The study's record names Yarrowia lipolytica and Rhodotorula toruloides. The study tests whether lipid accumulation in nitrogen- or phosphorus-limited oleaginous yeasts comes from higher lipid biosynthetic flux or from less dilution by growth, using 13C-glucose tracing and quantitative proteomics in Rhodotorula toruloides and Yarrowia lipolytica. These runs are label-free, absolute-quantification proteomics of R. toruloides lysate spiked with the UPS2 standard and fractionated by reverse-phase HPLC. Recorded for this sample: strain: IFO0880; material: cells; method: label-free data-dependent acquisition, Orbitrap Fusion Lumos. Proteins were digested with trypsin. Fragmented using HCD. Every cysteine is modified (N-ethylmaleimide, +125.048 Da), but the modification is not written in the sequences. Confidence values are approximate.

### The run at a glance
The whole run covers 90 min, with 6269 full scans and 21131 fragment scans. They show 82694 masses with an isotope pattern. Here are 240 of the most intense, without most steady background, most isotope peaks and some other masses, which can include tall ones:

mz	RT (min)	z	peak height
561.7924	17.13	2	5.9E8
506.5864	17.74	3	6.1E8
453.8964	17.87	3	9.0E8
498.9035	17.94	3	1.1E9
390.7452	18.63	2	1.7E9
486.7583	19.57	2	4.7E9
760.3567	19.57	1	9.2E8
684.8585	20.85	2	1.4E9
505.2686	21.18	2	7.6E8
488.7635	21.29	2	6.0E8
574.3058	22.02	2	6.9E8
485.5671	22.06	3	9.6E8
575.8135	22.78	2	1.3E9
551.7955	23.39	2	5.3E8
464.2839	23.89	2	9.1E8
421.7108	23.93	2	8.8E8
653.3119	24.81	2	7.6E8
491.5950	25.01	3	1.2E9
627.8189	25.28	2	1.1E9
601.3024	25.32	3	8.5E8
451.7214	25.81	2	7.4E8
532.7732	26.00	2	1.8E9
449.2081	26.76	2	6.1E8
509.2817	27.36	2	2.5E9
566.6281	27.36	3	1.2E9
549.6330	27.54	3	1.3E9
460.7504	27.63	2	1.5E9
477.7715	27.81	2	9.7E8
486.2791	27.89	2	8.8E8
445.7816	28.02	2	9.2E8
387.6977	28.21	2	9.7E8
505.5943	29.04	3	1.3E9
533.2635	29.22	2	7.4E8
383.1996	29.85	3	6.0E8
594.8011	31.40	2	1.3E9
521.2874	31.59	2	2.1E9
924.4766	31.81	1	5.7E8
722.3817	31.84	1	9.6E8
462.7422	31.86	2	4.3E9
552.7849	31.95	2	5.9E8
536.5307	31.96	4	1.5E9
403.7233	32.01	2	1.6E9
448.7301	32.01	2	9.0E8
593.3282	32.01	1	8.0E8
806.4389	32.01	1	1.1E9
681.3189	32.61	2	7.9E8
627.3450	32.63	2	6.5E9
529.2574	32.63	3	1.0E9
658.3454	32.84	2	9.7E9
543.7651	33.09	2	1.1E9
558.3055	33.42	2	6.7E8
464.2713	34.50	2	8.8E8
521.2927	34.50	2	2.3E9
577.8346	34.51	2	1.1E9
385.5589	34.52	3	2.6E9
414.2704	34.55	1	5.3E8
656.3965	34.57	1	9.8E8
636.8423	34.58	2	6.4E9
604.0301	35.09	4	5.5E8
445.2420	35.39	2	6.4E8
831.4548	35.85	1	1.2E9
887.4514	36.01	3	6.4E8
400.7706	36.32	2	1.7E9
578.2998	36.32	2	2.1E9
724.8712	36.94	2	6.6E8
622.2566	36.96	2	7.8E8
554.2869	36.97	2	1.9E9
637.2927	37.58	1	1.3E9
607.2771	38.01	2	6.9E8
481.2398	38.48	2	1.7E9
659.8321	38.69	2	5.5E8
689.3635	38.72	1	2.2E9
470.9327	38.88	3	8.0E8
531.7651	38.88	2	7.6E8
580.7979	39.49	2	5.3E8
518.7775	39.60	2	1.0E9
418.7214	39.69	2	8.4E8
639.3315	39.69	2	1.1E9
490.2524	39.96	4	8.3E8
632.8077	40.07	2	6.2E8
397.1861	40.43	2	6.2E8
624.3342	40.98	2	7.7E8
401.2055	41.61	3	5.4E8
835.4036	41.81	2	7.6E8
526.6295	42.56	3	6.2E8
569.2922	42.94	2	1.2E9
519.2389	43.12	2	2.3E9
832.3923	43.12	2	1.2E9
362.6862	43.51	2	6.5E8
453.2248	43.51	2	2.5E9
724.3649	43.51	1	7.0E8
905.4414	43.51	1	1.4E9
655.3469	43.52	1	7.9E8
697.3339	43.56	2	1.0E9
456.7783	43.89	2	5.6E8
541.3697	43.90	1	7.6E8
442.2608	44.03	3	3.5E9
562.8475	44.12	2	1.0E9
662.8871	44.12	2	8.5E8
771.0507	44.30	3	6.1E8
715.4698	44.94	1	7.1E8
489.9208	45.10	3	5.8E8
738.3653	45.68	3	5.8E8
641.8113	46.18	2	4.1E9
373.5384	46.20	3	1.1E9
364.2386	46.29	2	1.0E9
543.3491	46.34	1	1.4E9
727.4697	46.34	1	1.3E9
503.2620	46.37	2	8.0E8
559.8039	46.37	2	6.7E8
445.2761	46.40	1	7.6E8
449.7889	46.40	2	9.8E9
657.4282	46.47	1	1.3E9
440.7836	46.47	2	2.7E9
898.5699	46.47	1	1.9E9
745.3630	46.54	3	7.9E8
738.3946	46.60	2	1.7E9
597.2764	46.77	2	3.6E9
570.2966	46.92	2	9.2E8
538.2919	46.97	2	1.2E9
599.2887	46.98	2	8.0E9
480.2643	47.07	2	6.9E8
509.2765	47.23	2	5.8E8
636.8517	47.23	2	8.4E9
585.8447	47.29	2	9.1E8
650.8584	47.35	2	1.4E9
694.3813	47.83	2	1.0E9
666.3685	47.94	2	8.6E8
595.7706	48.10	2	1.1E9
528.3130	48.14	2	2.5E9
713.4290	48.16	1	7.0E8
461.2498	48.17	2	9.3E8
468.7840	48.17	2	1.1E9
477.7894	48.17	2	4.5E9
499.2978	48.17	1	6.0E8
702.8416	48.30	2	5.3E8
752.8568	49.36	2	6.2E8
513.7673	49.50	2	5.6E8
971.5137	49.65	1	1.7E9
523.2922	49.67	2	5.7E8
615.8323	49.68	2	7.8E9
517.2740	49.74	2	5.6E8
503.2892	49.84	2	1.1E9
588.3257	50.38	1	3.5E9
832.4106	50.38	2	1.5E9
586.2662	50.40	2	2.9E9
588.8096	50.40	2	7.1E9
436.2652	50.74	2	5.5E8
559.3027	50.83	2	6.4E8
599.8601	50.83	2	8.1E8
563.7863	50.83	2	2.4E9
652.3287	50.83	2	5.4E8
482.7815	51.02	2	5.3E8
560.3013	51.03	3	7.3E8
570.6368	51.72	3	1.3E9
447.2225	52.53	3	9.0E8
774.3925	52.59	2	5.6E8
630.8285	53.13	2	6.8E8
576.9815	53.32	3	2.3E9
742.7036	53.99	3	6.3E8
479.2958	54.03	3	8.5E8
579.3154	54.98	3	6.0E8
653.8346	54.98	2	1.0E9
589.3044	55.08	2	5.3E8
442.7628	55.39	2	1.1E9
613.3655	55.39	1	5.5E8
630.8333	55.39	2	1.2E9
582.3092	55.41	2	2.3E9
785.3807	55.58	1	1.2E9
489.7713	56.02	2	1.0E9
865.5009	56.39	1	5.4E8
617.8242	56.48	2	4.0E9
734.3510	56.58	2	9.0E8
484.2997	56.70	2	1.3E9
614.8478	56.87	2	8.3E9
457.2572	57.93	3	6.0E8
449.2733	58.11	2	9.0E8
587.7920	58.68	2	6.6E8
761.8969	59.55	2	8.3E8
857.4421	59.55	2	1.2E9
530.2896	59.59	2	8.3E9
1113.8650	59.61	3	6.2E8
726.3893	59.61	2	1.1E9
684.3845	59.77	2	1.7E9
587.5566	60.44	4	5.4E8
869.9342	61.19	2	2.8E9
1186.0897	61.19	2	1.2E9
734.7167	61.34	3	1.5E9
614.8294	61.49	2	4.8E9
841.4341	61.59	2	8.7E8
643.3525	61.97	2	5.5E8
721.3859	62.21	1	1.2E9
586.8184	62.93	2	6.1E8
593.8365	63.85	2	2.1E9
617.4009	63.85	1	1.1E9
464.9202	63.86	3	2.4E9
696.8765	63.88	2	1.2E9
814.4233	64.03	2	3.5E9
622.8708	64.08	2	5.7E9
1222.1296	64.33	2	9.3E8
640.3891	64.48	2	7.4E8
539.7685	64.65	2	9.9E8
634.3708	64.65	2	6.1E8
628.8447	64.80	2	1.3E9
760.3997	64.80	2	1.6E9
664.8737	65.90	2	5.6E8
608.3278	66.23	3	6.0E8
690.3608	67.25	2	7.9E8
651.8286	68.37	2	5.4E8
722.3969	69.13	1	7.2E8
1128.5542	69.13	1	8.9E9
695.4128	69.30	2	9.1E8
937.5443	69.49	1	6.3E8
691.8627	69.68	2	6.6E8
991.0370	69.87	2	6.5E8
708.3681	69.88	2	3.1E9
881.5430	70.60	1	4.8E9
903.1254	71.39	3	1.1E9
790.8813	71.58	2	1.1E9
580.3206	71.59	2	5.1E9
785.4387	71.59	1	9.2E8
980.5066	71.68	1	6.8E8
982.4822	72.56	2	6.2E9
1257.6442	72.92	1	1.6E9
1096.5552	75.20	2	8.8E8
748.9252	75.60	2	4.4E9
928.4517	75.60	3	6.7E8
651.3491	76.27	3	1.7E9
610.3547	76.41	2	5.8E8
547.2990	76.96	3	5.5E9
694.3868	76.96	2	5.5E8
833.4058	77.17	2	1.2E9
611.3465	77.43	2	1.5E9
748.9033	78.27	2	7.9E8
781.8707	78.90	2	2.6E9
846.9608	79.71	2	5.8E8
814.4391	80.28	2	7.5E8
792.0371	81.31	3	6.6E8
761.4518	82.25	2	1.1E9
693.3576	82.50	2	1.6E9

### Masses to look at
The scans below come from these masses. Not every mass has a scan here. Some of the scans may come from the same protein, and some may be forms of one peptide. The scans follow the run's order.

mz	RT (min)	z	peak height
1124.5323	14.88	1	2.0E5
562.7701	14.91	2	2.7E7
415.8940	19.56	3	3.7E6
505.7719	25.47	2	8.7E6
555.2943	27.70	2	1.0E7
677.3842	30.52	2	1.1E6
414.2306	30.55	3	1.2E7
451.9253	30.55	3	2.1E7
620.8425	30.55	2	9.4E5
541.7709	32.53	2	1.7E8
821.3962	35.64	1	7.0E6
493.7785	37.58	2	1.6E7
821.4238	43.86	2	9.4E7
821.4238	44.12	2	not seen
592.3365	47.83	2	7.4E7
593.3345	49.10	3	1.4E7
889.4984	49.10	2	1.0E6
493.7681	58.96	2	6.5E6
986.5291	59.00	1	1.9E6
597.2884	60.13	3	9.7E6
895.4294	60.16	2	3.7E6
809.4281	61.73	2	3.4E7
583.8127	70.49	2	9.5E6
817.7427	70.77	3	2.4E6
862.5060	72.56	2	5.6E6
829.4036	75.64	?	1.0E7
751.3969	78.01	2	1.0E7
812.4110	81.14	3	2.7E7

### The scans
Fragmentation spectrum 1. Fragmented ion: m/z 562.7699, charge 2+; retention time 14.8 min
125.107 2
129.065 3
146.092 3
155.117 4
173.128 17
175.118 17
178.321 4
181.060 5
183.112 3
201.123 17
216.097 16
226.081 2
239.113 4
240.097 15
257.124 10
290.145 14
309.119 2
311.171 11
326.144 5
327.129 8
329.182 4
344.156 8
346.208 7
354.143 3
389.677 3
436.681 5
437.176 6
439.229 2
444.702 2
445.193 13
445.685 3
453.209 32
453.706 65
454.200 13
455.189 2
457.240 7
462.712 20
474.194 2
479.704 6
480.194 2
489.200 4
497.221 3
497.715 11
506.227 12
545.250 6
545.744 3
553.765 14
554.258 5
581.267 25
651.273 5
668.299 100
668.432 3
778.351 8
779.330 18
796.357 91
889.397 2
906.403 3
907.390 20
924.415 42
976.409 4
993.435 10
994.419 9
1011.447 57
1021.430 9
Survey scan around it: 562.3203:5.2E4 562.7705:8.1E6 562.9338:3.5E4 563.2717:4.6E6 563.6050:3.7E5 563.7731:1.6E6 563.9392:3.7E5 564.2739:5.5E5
Candidates:
1. LSQQSQYDR (99%)
From: GDP-mannose transporter (FGENESH: predicted gene_2.558, A0A0K3C9F4)
Matched peaks: y5 668.299, y6 796.357, y7-H2O^2+ 453.706, y8 1011.447, y7 924.415, y3 453.209, y4 581.267, y7-NH3 907.390, y7^2+ 462.712, y6-NH3 779.330, a2 173.128, b2 201.123, y1 175.118, internal-SQ 216.097, p-H2O^2+ 553.765, y2 290.145, y7-NH3^2+ 454.200, y8^2+ 506.227, b3-H2O 311.171, y8-NH3^2+ 497.715, y8-H2O 993.435, internal-QQ 257.124, y8-NH3 994.419, internal-SQQ 344.156, y6-H2O 778.351, b4 457.240, y5-NH3 651.273, internal-SQQ-H2O 326.144, p-NH3^2+ 554.258, b3 329.182, y7-H2O 906.403, b2-H2O 183.112, y6-H2O^2+ 389.677, y8-H2O^2+ 497.221, b4-H2O 439.229

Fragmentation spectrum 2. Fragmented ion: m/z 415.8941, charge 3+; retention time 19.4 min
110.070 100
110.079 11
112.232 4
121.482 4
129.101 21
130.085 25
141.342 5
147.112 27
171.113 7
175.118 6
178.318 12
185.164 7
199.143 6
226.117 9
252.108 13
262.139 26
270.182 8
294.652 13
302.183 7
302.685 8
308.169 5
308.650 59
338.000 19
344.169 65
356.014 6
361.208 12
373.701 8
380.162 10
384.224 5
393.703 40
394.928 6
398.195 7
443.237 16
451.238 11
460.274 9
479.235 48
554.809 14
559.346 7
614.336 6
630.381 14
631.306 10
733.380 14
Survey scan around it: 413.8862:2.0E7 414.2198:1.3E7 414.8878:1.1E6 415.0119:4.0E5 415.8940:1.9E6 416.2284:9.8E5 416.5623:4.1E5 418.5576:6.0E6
Candidates:
1. HNAGVHAVVVDK (99%)
From: Mitochondrial PGP phosphatase-domain containing protein (AAT19DRAFT_10900, A0A2S9ZYD4)
Matched peaks: imm H 110.070, b7^2+ 344.169, b6^2+ 308.650, b5 479.235, b8^2+ 393.703, y1 147.112, y2 262.139, y1-NH3 130.085, y1-H2O 129.101, b9^2+ 443.237, y6 630.381, y11^2+ 554.809, b2 252.108, y3 361.208, a5 451.238, b4 380.162, y4 460.274, internal-AVV 270.182, internal-AV 171.113, y5 559.346, internal-VV 199.143, y7^2+ 384.224, internal-VHA 308.169

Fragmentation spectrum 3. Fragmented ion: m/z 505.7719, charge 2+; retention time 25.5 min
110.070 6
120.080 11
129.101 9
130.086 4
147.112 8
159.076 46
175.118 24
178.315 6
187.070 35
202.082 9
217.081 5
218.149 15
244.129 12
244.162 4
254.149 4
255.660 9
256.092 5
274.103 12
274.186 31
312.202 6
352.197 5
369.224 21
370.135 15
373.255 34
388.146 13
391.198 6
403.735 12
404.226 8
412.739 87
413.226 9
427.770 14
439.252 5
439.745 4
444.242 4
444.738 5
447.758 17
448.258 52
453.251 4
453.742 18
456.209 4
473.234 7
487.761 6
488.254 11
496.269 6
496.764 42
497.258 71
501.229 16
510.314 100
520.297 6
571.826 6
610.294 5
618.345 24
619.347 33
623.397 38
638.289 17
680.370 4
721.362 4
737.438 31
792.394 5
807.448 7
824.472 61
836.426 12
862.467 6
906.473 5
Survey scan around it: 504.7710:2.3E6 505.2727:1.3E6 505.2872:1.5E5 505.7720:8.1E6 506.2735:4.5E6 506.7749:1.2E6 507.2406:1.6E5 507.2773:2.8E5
Candidates:
1. DASNLHVVR (99%)
From: Aflatoxin biosynthesis ketoreductase nor-1 (AAT19DRAFT_9464, A0A2T0A2A5)
Matched peaks: y4 510.314, y7^2+ 412.739, p-NH3^2+ 497.258, y7 824.472, y8^2+ 448.258, a2 159.076, p-H2O^2+ 496.764, y5 623.397, b2 187.070, y3 373.255, y6 737.438, y2 274.186, y1 175.118, y6^2+ 369.224, b6 638.289, b5 501.229, b4-H2O 370.135, b4 388.146, b3 274.103, y7-H2O^2+ 403.735, b8 836.426, internal-SN 202.082, y4^2+ 255.660, y7-NH3^2+ 404.226, y7-NH3 807.448, a5 473.234, imm H 110.070, y5^2+ 312.202, y8-H2O^2+ 439.252, b3-H2O 256.092, a6 610.294, y8-NH3^2+ 439.745

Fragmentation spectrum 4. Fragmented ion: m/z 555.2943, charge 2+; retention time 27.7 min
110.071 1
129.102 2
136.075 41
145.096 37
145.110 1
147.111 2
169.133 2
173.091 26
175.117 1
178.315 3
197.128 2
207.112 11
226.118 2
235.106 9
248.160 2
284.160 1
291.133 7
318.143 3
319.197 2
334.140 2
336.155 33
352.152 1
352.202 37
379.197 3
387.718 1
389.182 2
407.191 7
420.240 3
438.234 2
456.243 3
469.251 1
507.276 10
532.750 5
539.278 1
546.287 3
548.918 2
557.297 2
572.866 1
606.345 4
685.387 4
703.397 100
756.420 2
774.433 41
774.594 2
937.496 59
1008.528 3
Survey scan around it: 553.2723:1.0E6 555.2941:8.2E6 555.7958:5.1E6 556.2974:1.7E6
Candidates:
1. TAYAPVSTATK (99%)
From: Phytanoyl-CoA dioxygenase (AAT19DRAFT_11964, A0A2T0AEV2)
Matched peaks: y7 703.397, y9 937.496, imm Y 136.075, y8 774.433, y7^2+ 352.202, a2 145.096, b3 336.155, b2 173.091, internal-AY-CO 207.112, y5 507.276, internal-AY 235.106, b4 407.191, y6 606.345, y7-H2O 685.387, internal-PVSTA 456.243, y10 1008.528, y4 420.240, p-H2O^2+ 546.287, a4 379.197, b3-H2O 318.143, b4-H2O 389.182, y2 248.160, internal-PV-CO 169.133, y1-H2O 129.102, internal-PV 197.128, y8-H2O 756.420, y3 319.197, y1 147.111, internal-PVS 284.160, y9^2+ 469.251, y8^2+ 387.718

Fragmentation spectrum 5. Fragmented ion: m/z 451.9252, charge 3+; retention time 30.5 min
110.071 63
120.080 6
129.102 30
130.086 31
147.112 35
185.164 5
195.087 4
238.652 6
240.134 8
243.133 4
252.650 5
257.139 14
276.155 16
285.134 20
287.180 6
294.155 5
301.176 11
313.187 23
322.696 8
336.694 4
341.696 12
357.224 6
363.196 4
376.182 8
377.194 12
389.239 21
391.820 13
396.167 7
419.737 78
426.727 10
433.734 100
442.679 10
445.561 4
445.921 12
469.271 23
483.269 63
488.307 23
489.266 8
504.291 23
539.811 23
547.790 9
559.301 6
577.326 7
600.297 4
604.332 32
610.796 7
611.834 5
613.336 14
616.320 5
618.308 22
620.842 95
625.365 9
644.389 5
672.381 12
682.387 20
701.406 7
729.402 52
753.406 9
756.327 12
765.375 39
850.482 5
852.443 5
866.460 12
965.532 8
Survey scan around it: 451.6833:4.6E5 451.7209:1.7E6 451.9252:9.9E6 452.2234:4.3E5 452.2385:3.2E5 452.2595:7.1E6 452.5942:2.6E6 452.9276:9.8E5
Candidates:
1. ISRFPAGHVIEK (99%)
From: BY PROTMAP: gi|342319417|gb|EGU11366.1| tRNA guanine-N7-methyltransferase subunit TRM82 [Rhodotorula glutinis ATCC 204091] (FGENESH: predicted gene_8.461, A0A0K3CJP8)
Matched peaks: b8^2+ 433.734, y11^2+ 620.842, imm H 110.071, b9^2+ 483.269, b7 729.402, y1 147.112, b11^2+ 604.332, y1-NH3 130.086, y1-H2O 129.102, b4 504.291, b10^2+ 539.811, y4 488.307, y5^2+ 313.187, y3 389.239, y6 682.387, y2 276.155, y6^2+ 341.696, p-H2O^3+ 445.921, b6 672.381, b8 866.460, b5^2+ 301.176, y5 625.365, b9 965.532, y10^2+ 577.326, a7 701.406, b3 357.224, imm F 120.080, internal-GHV 294.155, a6 644.389, b4^2+ 252.650, y11-H2O^2+ 611.834, y8 850.482, internal-IE 243.133, b6^2+ 336.694, internal-GH 195.087

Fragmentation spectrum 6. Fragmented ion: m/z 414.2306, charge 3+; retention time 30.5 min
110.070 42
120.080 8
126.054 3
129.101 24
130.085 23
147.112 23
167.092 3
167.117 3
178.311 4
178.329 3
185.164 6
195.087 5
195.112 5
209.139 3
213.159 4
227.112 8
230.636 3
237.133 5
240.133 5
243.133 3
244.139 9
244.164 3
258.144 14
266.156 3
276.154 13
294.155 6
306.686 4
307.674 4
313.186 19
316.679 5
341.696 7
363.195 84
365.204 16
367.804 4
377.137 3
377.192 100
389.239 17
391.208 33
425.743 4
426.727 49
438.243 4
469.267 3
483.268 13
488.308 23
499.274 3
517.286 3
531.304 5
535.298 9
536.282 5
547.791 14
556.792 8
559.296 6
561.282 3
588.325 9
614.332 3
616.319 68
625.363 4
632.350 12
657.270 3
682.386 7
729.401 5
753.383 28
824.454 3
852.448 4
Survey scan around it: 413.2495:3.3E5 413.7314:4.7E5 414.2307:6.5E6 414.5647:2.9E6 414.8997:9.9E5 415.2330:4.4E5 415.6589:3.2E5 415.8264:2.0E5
Against scan 5, the neutral mass is about 113.08 Da lighter. The two peak together, so the shorter may have broken off the longer in the ion source. The peaks in common include scan 5's y1, y2, y3, y4, y5, y5^2+, y6 and y6^2+. Moved by the same mass: scan 5's b3 to 244.139 (b2 here), b4 to 391.208 (b3 here), b6 to 559.296 (b5 here), b7 to 616.319 (b6 here), b8 to 753.383 (b7 here).
Candidates:
1. SRFPAGHVIEK (99%)
From: BY PROTMAP: gi|342319417|gb|EGU11366.1| tRNA guanine-N7-methyltransferase subunit TRM82 [Rhodotorula glutinis ATCC 204091] (FGENESH: predicted gene_8.461, A0A0K3CJP8)
Matched peaks: b7^2+ 377.192, b6 616.319, b8^2+ 426.727, imm H 110.070, b3 391.208, b7 753.383, y1-H2O 129.101, y1-NH3 130.085, y4 488.308, y1 147.112, y5^2+ 313.186, y3 389.239, b10^2+ 547.791, y2-H2O 258.144, b9^2+ 483.268, y2 276.154, a6 588.325, b2 244.139, b2-NH3 227.112, imm F 120.080, y6 682.386, y6^2+ 341.696, internal-VI-CO 185.164, b5 559.296, internal-GHV 294.155, a5 531.304, internal-HV 237.133, internal-GH 195.087, y5 625.363, internal-VI 213.159, y8^2+ 425.743, b8 852.448, a8 824.454, internal-IE 243.133, y9^2+ 499.274, internal-HV-CO 209.139, internal-GH-CO 167.092

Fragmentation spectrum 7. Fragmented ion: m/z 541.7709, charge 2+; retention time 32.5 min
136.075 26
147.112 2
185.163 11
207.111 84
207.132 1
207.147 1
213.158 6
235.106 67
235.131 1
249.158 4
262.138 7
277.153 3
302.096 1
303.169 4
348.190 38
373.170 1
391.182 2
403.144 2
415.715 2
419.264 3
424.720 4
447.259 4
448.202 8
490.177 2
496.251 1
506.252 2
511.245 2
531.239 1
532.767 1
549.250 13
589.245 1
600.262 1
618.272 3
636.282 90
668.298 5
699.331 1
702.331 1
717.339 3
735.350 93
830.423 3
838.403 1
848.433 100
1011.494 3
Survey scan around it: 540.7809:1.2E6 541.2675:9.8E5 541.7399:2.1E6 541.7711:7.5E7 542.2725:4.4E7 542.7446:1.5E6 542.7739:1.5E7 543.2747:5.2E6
Candidates:
1. AYLVSTGEDK (99%)
From: BY PROTMAP: gi|342319417|gb|EGU11366.1| tRNA guanine-N7-methyltransferase subunit TRM82 [Rhodotorula glutinis ATCC 204091] (FGENESH: predicted gene_8.461, A0A0K3CJP8)
Matched peaks: y8 848.433, y7 735.350, y6 636.282, a2 207.111, b2 235.106, b3 348.190, imm Y 136.075, y5 549.250, internal-LV-CO 185.163, y4 448.202, y2 262.138, internal-LV 213.158, internal-YL-CO 249.158, y8^2+ 424.720, b4 447.259, internal-YL 277.153, y6-H2O 618.272, y9 1011.494, y7-H2O 717.339, a4 419.264, y8-H2O 830.423, y9^2+ 506.252, y8-H2O^2+ 415.715, y1 147.112, y3 391.182, internal-TGED 403.144, p-H2O^2+ 532.767, y5-H2O 531.239, internal-GED 302.096, y3-H2O 373.170

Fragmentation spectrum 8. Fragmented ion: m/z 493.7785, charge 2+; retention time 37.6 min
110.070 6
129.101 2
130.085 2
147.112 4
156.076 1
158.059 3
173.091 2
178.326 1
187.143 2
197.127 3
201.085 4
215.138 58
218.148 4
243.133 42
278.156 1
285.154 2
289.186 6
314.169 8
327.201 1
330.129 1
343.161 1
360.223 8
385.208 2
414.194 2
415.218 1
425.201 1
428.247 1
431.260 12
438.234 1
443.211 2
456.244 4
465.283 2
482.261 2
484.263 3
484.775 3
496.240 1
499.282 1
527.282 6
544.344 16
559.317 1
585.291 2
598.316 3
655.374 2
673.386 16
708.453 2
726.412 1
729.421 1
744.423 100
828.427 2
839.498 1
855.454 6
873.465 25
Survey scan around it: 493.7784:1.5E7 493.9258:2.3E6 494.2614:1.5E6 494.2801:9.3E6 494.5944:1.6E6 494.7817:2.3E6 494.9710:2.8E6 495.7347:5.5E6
Candidates:
1. LEAELAAAAK (99%)
From: Mitochondrial import inner membrane translocase subunit TIM16 (Rt10032_c11g4414, A0A511KJ32)
Matched peaks: y8 744.423, a2 215.138, b2 243.133, y9 873.465, y7 673.386, y6 544.344, y5 431.260, b3 314.169, y4 360.223, y3 289.186, y9-H2O 855.454, y2 218.148, internal-EA 201.085, y1 147.112, p-H2O^2+ 484.775, y1-H2O 129.101, internal-AELA 385.208, b4 443.211, y7-H2O 655.374, internal-AAAA 285.154, internal-EA-CO 173.091, y1-NH3 130.085, b4-H2O 425.201, internal-LAAA 327.201, y8-H2O 726.412, a4 415.218, internal-EAE 330.129

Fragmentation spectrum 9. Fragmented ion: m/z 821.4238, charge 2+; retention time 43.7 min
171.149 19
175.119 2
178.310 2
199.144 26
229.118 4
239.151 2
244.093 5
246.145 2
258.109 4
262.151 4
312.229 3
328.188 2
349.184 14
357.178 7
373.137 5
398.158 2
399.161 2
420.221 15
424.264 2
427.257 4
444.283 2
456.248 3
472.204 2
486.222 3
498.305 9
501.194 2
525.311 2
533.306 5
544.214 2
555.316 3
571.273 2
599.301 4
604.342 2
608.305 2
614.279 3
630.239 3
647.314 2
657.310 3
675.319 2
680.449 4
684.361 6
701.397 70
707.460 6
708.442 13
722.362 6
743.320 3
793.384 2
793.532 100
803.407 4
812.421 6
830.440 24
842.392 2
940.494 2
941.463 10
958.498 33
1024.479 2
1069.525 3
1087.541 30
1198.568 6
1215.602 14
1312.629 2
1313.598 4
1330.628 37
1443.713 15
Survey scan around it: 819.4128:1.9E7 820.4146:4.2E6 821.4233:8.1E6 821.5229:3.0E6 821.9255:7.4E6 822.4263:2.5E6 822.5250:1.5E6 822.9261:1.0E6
Candidates:
1. VVIDQEQEPALASSR (99%)
From: GDP-mannose transporter (FGENESH: predicted gene_2.558, A0A0K3C9F4)
Matched peaks: y7 701.397, y12 1330.628, y9 958.498, y10 1087.541, b2 199.144, y8 830.440, a2 171.149, y13 1443.713, y4 420.221, y11 1215.602, y3 349.184, b8 941.463, internal-IDQ 357.178, y11-NH3 1198.568, b6 684.361, b7 812.421, y13^2+ 722.362, y5 533.306, internal-DQ 244.093, internal-DQE 373.137, b4 427.257, y11-H2O^2+ 599.301, y2 262.151, y12-NH3 1313.598, internal-QE 258.109, internal-ID 229.118, y10-H2O 1069.525, internal-IDQE 486.222, b5 555.316, internal-VIDQ 456.248, y12-NH3^2+ 657.310, b3 312.229, y1 175.119, y11^2+ 608.305, y12-H2O 1312.629, y6 604.342, internal-VID 328.188, y9-H2O 940.494, internal-DQEQ 501.194

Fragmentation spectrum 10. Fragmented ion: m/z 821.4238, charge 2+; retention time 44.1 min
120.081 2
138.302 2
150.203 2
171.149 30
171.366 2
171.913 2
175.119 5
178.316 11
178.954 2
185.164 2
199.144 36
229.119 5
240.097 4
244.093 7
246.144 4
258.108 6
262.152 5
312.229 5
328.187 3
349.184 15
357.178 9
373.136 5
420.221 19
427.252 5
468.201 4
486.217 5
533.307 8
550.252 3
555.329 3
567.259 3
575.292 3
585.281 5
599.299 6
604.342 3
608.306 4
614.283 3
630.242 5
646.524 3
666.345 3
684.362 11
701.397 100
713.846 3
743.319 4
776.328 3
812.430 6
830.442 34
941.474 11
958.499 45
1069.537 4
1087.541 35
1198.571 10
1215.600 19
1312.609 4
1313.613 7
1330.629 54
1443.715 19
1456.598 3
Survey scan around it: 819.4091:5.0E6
Same precursor as scan 9 and at about the same time. Shared peaks include that scan's y7, y8, y9, y10, y11, y11^2+, y12 and y13.
Candidates:
1. VVIDQEQEPALASSR (99%)
From: GDP-mannose transporter (FGENESH: predicted gene_2.558, A0A0K3C9F4)
Matched peaks: y7 701.397, y12 1330.629, y9 958.499, b2 199.144, y10 1087.541, y8 830.442, a2 171.149, y11 1215.600, y13 1443.715, y4 420.221, y3 349.184, b6 684.362, y11-NH3 1198.571, internal-IDQ 357.178, y5 533.307, internal-DQ 244.093, y12-NH3 1313.613, internal-QE 258.108, y11-H2O^2+ 599.299, internal-DQE 373.136, y1 175.119, y2 262.152, b3 312.229, internal-ID 229.119, b4 427.252, y11^2+ 608.306, y10-H2O 1069.537, internal-QE-H2O 240.097, y12-H2O 1312.609, y6 604.342, y13-NH3^2+ 713.846, internal-VID 328.187, b6-H2O 666.345

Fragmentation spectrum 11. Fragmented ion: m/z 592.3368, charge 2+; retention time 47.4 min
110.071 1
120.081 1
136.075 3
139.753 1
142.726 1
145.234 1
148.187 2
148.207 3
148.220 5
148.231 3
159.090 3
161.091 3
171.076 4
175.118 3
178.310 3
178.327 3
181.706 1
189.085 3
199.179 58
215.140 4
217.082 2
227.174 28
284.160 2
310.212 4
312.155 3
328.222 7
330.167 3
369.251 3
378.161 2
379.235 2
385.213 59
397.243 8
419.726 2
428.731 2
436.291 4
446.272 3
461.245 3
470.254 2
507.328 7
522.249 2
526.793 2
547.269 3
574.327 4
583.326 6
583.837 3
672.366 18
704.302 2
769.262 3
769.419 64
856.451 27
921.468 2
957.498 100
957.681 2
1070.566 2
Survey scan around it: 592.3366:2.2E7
Candidates:
1. LLTSPPEALSR (50%)
2. LITSPPEALSR (50%)
Leucine and isoleucine cannot be told apart here.
From: RHTO0S29e00342g1_1 (RHTO0S_29e00342g, A0A061BJS9)
Matched peaks, taking the likeliest candidate: y9 957.498, y7 769.419, y7^2+ 385.213, a2 199.179, b2 227.174, y8 856.451, y6 672.366, b4-H2O 397.243, b3 328.222, p-H2O^2+ 583.326, b3-H2O 310.212, internal-TS-H2O 171.076, internal-LT 215.140, y4 446.272, internal-TS 189.085, y1 175.118, internal-TS-CO 161.091, y10-H2O^2+ 526.793, y8-H2O^2+ 419.726, y8^2+ 428.731

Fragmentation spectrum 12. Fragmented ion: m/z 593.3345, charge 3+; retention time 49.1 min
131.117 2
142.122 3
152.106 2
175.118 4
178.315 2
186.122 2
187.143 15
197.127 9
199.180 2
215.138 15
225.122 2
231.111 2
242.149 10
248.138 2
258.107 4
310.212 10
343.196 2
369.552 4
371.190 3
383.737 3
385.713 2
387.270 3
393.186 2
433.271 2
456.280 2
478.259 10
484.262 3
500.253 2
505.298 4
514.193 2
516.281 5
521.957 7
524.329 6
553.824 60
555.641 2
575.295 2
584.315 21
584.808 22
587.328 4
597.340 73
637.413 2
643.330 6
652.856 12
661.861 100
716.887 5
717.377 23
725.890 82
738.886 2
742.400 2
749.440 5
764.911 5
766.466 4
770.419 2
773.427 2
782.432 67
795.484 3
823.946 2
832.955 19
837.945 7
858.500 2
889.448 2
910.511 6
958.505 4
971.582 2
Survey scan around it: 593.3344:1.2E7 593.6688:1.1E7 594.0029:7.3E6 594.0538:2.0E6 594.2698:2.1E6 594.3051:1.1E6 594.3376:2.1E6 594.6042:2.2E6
Candidates:
1. LTLQESPGSVPAGRLPR (99%)
From: DNA replication licensing factor MCM2 (FGENESH: predicted gene_10.145, A0A0K3CL78)
Matched peaks: y13^2+ 661.861, y14^2+ 725.890, y12^2+ 597.340, y15^2+ 782.432, y11^2+ 553.824, y14-NH3^2+ 717.377, y16^2+ 832.955, a2 187.143, b2 215.138, y13-H2O^2+ 652.856, internal-LQ 242.149, b3-H2O 310.212, b2-H2O 197.127, y15^3+ 521.957, y4-NH3 524.329, y14-H2O^2+ 716.887, y7-NH3 749.440, y10^2+ 505.298, p-H2O^3+ 587.328, y1 175.118, y7 766.466, internal-QE 258.107, y7^2+ 383.737, y14^3+ 484.262, internal-LQE 371.190, b4 456.280, y15-H2O^2+ 773.427, internal-TLQ 343.196, y16-H2O^2+ 823.946, y8^2+ 433.271, y16^3+ 555.641

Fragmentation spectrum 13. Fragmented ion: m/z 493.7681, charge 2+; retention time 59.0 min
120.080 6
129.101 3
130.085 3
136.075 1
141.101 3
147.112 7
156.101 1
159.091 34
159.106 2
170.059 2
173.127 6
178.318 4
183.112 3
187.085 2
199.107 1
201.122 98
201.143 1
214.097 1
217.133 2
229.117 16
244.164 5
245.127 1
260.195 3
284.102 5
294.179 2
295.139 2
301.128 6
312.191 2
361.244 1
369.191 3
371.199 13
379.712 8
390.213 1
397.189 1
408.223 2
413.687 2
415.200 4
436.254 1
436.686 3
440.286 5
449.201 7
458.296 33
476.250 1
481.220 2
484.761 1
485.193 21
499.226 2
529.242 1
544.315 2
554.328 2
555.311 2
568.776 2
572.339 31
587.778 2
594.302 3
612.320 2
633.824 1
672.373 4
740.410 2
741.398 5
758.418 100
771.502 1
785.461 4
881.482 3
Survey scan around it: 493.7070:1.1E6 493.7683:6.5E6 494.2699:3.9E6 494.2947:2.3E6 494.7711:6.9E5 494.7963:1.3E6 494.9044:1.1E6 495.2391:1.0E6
Candidates:
1. DLWNPTIK (99%)
From: General stress protein FMN-binding split barrel domain-containing protein (AAT19DRAFT_13321, A0A2T0AE66)
Matched peaks: y6 758.418, a2 201.122, imm W 159.091, y4 458.296, y5 572.339, b2 229.117, y6-NH3^2+ 371.199, y6^2+ 379.712, y1 147.112, internal-WN 301.128, y4-H2O 440.286, y6-NH3 741.398, b3 415.200, y2 260.195, y1-H2O 129.101, y1-NH3 130.085, y5-NH3 555.311, y5-H2O 554.328, internal-PTI-H2O 294.179, internal-PTI 312.191, internal-WNPT 499.226, y6-H2O 740.410, b4 529.242, b3-H2O 397.189, y3 361.244, y7^2+ 436.254, p-H2O^2+ 484.761, internal-PT 199.107

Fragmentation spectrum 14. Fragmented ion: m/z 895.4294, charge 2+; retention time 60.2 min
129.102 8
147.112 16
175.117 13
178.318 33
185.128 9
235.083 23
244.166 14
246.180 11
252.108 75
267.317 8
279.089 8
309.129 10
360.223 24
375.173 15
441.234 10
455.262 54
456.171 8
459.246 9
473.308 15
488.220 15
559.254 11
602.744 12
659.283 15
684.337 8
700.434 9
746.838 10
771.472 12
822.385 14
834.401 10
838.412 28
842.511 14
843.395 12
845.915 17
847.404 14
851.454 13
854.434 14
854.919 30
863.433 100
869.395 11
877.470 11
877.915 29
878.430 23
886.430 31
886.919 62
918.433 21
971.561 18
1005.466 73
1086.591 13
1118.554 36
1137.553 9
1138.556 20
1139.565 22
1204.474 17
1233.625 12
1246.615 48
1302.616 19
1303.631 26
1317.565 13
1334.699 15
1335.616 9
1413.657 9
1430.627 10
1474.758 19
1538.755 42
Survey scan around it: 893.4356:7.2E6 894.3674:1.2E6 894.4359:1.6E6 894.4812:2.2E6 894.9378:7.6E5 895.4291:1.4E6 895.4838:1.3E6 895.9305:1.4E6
Candidates:
1. NHGM(+15.99)TFDEAANILNVK (99%)
From: Mitochondrial import inner membrane translocase subunit TIM16 (Rt10032_c11g4414, A0A511KJ32)
Matched peaks: p-CH4SO^2+ 863.433, b2 252.108, p-NH3^2+ 886.919, internal-NILN 455.262, y14 1538.755, p-H2O^2+ 886.430, y15^2+ 838.412, y3 360.223, b2-NH3 235.083, y14-CH4SO 1474.758, y9 971.561, b11 1204.474, y1 147.112, y12 1334.699, y4 473.308, b12^2+ 659.283, b15^2+ 822.385, y8 842.511, y10 1086.591, b12 1317.565, y11 1233.625, b11^2+ 602.744, y7 771.472, y2 246.180, b13 1430.627, b3 309.129, y6 700.434, b4 456.171, y1-H2O 129.102

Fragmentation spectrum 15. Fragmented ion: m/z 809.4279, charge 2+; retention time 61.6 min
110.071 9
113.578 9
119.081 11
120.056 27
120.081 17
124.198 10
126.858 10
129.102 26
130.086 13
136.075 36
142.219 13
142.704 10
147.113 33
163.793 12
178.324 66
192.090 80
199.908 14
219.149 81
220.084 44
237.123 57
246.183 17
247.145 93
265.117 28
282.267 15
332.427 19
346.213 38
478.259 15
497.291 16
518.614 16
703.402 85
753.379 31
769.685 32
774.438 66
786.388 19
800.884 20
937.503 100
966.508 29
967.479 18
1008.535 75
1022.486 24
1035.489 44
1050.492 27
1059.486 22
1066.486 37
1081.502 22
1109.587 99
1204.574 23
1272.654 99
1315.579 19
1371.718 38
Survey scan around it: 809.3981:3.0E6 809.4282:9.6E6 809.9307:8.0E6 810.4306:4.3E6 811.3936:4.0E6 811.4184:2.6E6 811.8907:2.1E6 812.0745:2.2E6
Relative to scan 4, the neutral mass is about 508.27 Da heavier. Shared peaks include scan 4's y1, y7, y8, y9 and y10.
Candidates:
1. FVVYTAYAPVSTATK (99%)
From: Phytanoyl-CoA dioxygenase (AAT19DRAFT_11964, A0A2T0AEV2)
Matched peaks: y9 937.503, y11 1109.587, y12 1272.654, b2 247.145, y7 703.402, a2 219.149, y10 1008.535, y8 774.438, internal-YT-CO 237.123, y13 1371.718, b3 346.213, imm Y 136.075, y1 147.113, internal-YT 265.117, y1-H2O 129.102, imm F 120.081, y1-NH3 130.086

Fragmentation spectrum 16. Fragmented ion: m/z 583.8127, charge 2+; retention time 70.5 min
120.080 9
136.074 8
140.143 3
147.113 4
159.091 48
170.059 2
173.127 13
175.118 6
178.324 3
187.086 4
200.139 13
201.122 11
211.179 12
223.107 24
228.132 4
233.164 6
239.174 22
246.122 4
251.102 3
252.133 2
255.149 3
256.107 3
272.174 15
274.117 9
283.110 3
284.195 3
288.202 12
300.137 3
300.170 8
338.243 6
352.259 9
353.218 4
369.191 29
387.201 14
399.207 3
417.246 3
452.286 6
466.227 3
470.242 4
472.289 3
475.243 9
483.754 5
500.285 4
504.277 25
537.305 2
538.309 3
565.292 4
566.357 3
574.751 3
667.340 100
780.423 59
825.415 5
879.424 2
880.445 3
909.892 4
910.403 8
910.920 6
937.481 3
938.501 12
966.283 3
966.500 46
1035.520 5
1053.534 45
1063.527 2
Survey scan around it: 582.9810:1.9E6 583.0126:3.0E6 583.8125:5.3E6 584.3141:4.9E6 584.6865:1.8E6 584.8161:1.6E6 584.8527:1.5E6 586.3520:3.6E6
Candidates:
1. ISWLYSELR (99%)
From: DNA replication licensing factor MCM2 (FGENESH: predicted gene_10.145, A0A0K3CL78)
Matched peaks: y5 667.340, y6 780.423, imm W 159.091, y7 966.500, y8 1053.534, b3-H2O 369.191, y4 504.277, internal-YS-CO 223.107, internal-WL-CO 272.174, b3 387.201, a2 173.127, y2 288.202, b2 201.122, internal-SW 274.117, y7-NH3^2+ 475.243, imm Y 136.074, internal-WL 300.170, y1 175.118, y7^2+ 483.754, y8-H2O 1035.520, internal-SW-CO 246.122, b4 500.285, a4 472.289, internal-YS 251.102, y3 417.246, internal-SW-H2O 256.107, b7 879.424

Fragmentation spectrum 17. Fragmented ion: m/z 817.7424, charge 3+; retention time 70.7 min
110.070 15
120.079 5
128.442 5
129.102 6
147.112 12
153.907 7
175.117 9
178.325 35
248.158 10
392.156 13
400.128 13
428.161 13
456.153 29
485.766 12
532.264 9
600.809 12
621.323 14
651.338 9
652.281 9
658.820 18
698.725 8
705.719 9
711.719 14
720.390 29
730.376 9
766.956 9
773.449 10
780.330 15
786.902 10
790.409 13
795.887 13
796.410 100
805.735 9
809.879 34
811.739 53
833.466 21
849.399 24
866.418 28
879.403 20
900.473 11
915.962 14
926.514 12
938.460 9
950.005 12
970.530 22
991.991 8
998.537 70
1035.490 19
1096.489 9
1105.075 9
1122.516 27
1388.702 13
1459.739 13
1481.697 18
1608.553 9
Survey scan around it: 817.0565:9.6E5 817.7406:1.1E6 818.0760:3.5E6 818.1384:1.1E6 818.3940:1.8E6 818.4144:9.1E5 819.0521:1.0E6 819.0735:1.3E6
Candidates:
1. (+42.01)-M(+15.99)EHPVQVLASTTEHIVTASNTK (99%)
From: BY PROTMAP: gi|342319417|gb|EGU11366.1| tRNA guanine-N7-methyltransferase subunit TRM82 [Rhodotorula glutinis ATCC 204091] (FGENESH: predicted gene_8.461, A0A0K3CJP8)
Matched peaks: p-CH4SO^3+ 796.410, y19^2+ 998.537, p-H2O^3+ 811.739, b14^2+ 809.879, y7 720.390, b3 456.153, b15^2+ 866.418, y9 970.530, y8 833.466, b7 879.403, b13 1481.697, b6 780.330, imm H 110.070, b16^2+ 915.962, y6 621.323, b3-CH4SO 392.156, y13 1388.702, y14 1459.739, a3 428.161, y18^2+ 950.005, y1 147.112, y9^2+ 485.766, y11^2+ 600.809, y17^2+ 900.473, y15^2+ 786.902, y2 248.158, y12^2+ 651.338, b9^2+ 532.264, b5 652.281, y14^2+ 730.376, y1-H2O 129.102

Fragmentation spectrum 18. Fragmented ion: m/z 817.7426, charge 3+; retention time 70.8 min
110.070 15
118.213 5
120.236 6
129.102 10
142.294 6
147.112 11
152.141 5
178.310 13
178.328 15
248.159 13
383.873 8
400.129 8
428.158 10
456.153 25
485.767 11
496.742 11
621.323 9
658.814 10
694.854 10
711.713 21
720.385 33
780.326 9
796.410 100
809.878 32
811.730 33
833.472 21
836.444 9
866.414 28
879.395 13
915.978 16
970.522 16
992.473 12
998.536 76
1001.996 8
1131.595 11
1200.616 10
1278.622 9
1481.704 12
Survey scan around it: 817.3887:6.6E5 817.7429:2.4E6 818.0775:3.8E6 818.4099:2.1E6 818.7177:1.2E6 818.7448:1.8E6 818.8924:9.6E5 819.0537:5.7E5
The same precursor as scan 17 and at about the same time. The peaks in common include scan 17's y1, y2, y6, y7, y8, y9, y9^2+ and y19^2+.
Candidates:
1. (+42.01)-M(+15.99)EHPVQVLASTTEHIVTASNTK (99%)
From: BY PROTMAP: gi|342319417|gb|EGU11366.1| tRNA guanine-N7-methyltransferase subunit TRM82 [Rhodotorula glutinis ATCC 204091] (FGENESH: predicted gene_8.461, A0A0K3CJP8)
Matched peaks: p-CH4SO^3+ 796.410, y19^2+ 998.536, y7 720.385, p-H2O^3+ 811.730, b14^2+ 809.878, b15^2+ 866.414, b3 456.153, y8 833.472, y20^3+ 711.713, y9 970.522, imm H 110.070, b7 879.395, y2 248.159, b13 1481.704, b8 992.473, y9^2+ 485.767, y21^2+ 1131.595, y1 147.112, b8^2+ 496.742, y1-H2O 129.102, a3 428.158, y13^2+ 694.854, y11 1200.616, b6 780.326, y16^2+ 836.444, y6 621.323, b18^2+ 1001.996

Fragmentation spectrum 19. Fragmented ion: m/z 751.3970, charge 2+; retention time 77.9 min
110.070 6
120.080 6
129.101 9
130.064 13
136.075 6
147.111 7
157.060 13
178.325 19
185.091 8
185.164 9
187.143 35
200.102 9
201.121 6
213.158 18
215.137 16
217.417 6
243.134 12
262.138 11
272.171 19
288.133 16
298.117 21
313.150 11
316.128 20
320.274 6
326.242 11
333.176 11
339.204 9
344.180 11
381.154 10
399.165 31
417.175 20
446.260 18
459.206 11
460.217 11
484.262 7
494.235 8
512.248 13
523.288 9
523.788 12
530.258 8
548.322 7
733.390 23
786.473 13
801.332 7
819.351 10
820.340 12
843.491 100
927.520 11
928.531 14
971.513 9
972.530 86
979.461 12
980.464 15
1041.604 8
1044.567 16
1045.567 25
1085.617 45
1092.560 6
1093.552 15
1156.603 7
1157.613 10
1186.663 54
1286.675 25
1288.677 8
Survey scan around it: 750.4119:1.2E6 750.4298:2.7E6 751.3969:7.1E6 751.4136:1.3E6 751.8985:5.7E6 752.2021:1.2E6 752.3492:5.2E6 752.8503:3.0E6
Candidates:
1. EWTLEGGALVLADK (99%)
From: DNA replication licensing factor MCM2 (FGENESH: predicted gene_10.145, A0A0K3CL78)
Matched peaks: y9 843.491, y10 972.530, y12 1186.663, y11 1085.617, internal-TL-CO 187.143, b3-H2O 399.165, b2-H2O 298.117, b2 316.128, b3 417.175, y4 446.260, internal-LV 213.158, a2 288.133, internal-TL 215.137, y8 786.473, b4-H2O 512.248, internal-LE 243.134, y2 262.138, y3 333.176, internal-LVL 326.242, internal-TLE 344.180, internal-LV-CO 185.164, y1-H2O 129.101, b4 530.258, y1 147.111

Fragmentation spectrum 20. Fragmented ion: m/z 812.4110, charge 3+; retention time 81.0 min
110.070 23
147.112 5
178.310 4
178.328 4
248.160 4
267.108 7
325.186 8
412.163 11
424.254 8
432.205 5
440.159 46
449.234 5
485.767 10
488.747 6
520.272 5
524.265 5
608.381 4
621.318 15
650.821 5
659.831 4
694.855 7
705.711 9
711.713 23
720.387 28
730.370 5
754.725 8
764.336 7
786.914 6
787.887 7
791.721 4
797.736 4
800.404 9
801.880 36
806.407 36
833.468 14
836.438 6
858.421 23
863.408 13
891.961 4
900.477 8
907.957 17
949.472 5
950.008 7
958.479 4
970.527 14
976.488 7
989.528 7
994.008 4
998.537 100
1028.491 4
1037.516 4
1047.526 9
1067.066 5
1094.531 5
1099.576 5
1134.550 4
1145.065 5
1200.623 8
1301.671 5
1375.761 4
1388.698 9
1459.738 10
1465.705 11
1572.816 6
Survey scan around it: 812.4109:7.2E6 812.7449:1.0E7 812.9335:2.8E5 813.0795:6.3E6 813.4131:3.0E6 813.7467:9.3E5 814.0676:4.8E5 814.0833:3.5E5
Compared with scan 17, this peptide measures about 15.99 Da lighter. Recurring here: that scan's y9^2+, y13, y14, y14^2+, y15^2+, y17^2+, y18^2+ and y19^2+. Moved by the same mass, divided by the ion's charge: that scan's b3 to 440.159, b6 to 764.336, b7 to 863.408, b9^2+ to 524.265, b13 to 1465.705.
Candidates:
1. (+42.01)-MEHPVQVLASTTEHIVTASNTK (99%)
From: BY PROTMAP: gi|342319417|gb|EGU11366.1| tRNA guanine-N7-methyltransferase subunit TRM82 [Rhodotorula glutinis ATCC 204091] (FGENESH: predicted gene_8.461, A0A0K3CJP8)
Matched peaks: y19^2+ 998.537, b3 440.159, b14^2+ 801.880, p-H2O^3+ 806.407, y7 720.387, b15^2+ 858.421, y20^3+ 711.713, imm H 110.070, b16^2+ 907.957, y6 621.318, y8 833.468, y9 970.527, b7 863.408, b13 1465.705, a3 412.163, y14 1459.738, y9^2+ 485.767, y13 1388.698, b9 1047.526, y17^2+ 900.477, y21^3+ 754.725, y11 1200.623, internal-PVQV 424.254, internal-PVQ 325.186, y13^2+ 694.855, y18^2+ 950.008, y19-H2O^2+ 989.528, b6 764.336, b8 976.488, internal-EH 267.108, b8^2+ 488.747, y15^2+ 786.914, y16^2+ 836.438, y15 1572.816, b17-H2O^2+ 949.472, y12 1301.671, y4 449.234, b20^2+ 1094.531, y14^2+ 730.370, b9^2+ 524.265, y20^2+ 1067.066, y1 147.112, y5 520.272, y10 1099.576, b7^2+ 432.205, b21^2+ 1145.065, b17^2+ 958.479, y2 248.160, y17-NH3^2+ 891.961, b19^2+ 1037.516, b12-H2O^2+ 659.831, b10 1134.550

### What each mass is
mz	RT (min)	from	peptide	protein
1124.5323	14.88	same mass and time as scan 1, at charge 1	LSQQSQYDR	GDP-mannose transporter (A0A0K3C9F4)
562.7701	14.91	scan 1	LSQQSQYDR	GDP-mannose transporter (A0A0K3C9F4)
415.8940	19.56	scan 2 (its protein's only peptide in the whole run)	HNAGVHAVVVDK	Mitochondrial PGP phosphatase-domain containing protein (A0A2S9ZYD4) (rests on one peptide)
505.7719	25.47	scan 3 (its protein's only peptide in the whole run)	DASNLHVVR	Aflatoxin biosynthesis ketoreductase nor-1 (A0A2T0A2A5) (rests on one peptide)
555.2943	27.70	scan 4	TAYAPVSTATK	Phytanoyl-CoA dioxygenase (A0A2T0AEV2)
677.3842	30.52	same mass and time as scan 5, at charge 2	ISRFPAGHVIEK	BY PROTMAP: gi|342319417|gb|EGU11366.1| tRNA guanine-N7-methyltransferase subunit TRM82 [Rhodotorula glutinis ATCC 204091] (A0A0K3CJP8)
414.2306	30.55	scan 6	SRFPAGHVIEK	BY PROTMAP: gi|342319417|gb|EGU11366.1| tRNA guanine-N7-methyltransferase subunit TRM82 [Rhodotorula glutinis ATCC 204091] (A0A0K3CJP8)
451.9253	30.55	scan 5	ISRFPAGHVIEK	BY PROTMAP: gi|342319417|gb|EGU11366.1| tRNA guanine-N7-methyltransferase subunit TRM82 [Rhodotorula glutinis ATCC 204091] (A0A0K3CJP8)
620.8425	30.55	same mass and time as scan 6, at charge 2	SRFPAGHVIEK	BY PROTMAP: gi|342319417|gb|EGU11366.1| tRNA guanine-N7-methyltransferase subunit TRM82 [Rhodotorula glutinis ATCC 204091] (A0A0K3CJP8)
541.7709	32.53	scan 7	AYLVSTGEDK	BY PROTMAP: gi|342319417|gb|EGU11366.1| tRNA guanine-N7-methyltransferase subunit TRM82 [Rhodotorula glutinis ATCC 204091] (A0A0K3CJP8)
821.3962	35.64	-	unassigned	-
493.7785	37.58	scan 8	LEAELAAAAK	Mitochondrial import inner membrane translocase subunit TIM16 (A0A511KJ32)
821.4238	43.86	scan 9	VVIDQEQEPALASSR	GDP-mannose transporter (A0A0K3C9F4)
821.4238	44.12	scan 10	VVIDQEQEPALASSR	GDP-mannose transporter (A0A0K3C9F4)
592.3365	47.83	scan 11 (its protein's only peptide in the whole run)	LLTSPPEALSR (I or L uncertain)	RHTO0S29e00342g1_1 (A0A061BJS9) (rests on one peptide)
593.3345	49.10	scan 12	LTLQESPGSVPAGRLPR	DNA replication licensing factor MCM2 (A0A0K3CL78)
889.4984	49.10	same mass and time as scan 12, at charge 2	LTLQESPGSVPAGRLPR	DNA replication licensing factor MCM2 (A0A0K3CL78)
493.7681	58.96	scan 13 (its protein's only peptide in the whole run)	DLWNPTIK	General stress protein FMN-binding split barrel domain-containing protein (A0A2T0AE66) (rests on one peptide)
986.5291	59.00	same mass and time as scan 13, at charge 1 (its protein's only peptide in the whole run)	DLWNPTIK	General stress protein FMN-binding split barrel domain-containing protein (A0A2T0AE66) (rests on one peptide)
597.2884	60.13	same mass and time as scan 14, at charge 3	NHGM(+15.99)TFDEAANILNVK	Mitochondrial import inner membrane translocase subunit TIM16 (A0A511KJ32)
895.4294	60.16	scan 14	NHGM(+15.99)TFDEAANILNVK	Mitochondrial import inner membrane translocase subunit TIM16 (A0A511KJ32)
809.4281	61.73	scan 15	FVVYTAYAPVSTATK	Phytanoyl-CoA dioxygenase (A0A2T0AEV2)
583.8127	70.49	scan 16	ISWLYSELR	DNA replication licensing factor MCM2 (A0A0K3CL78)
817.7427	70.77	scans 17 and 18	(+42.01)-M(+15.99)EHPVQVLASTTEHIVTASNTK	BY PROTMAP: gi|342319417|gb|EGU11366.1| tRNA guanine-N7-methyltransferase subunit TRM82 [Rhodotorula glutinis ATCC 204091] (A0A0K3CJP8)
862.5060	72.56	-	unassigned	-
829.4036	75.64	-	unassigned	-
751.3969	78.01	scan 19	EWTLEGGALVLADK	DNA replication licensing factor MCM2 (A0A0K3CL78)
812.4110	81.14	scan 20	(+42.01)-MEHPVQVLASTTEHIVTASNTK	BY PROTMAP: gi|342319417|gb|EGU11366.1| tRNA guanine-N7-methyltransferase subunit TRM82 [Rhodotorula glutinis ATCC 204091] (A0A0K3CJP8)

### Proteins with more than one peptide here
- Scans 1, 9 and 10: 2 peptides of GDP-mannose transporter (FGENESH: predicted gene_2.558, A0A0K3C9F4). These scans cover residues 12-26 and 42-50 of its 382 residues.
- Scans 4 and 15: 2 peptides of Phytanoyl-CoA dioxygenase (AAT19DRAFT_11964, A0A2T0AEV2). These scans cover residues 308-322 of its 392 residues.
- Scans 5, 6, 7, 17, 18 and 20: 4 peptides of BY PROTMAP: gi|342319417|gb|EGU11366.1| tRNA guanine-N7-methyltransferase subunit TRM82 [Rhodotorula glutinis ATCC 204091] (FGENESH: predicted gene_8.461, A0A0K3CJP8). These scans cover residues 1-22, 58-67 and 171-182 of its 583 residues.
- Scans 8 and 14: 2 peptides of Mitochondrial import inner membrane translocase subunit TIM16 (Rt10032_c11g4414, A0A511KJ32). These scans cover residues 59-74 and 126-135 of its 153 residues.
- Scans 12, 16 and 19: 3 peptides of DNA replication licensing factor MCM2 (FGENESH: predicted gene_10.145, A0A0K3CL78). These scans cover residues 359-375, 551-564 and 719-727 of its 880 residues.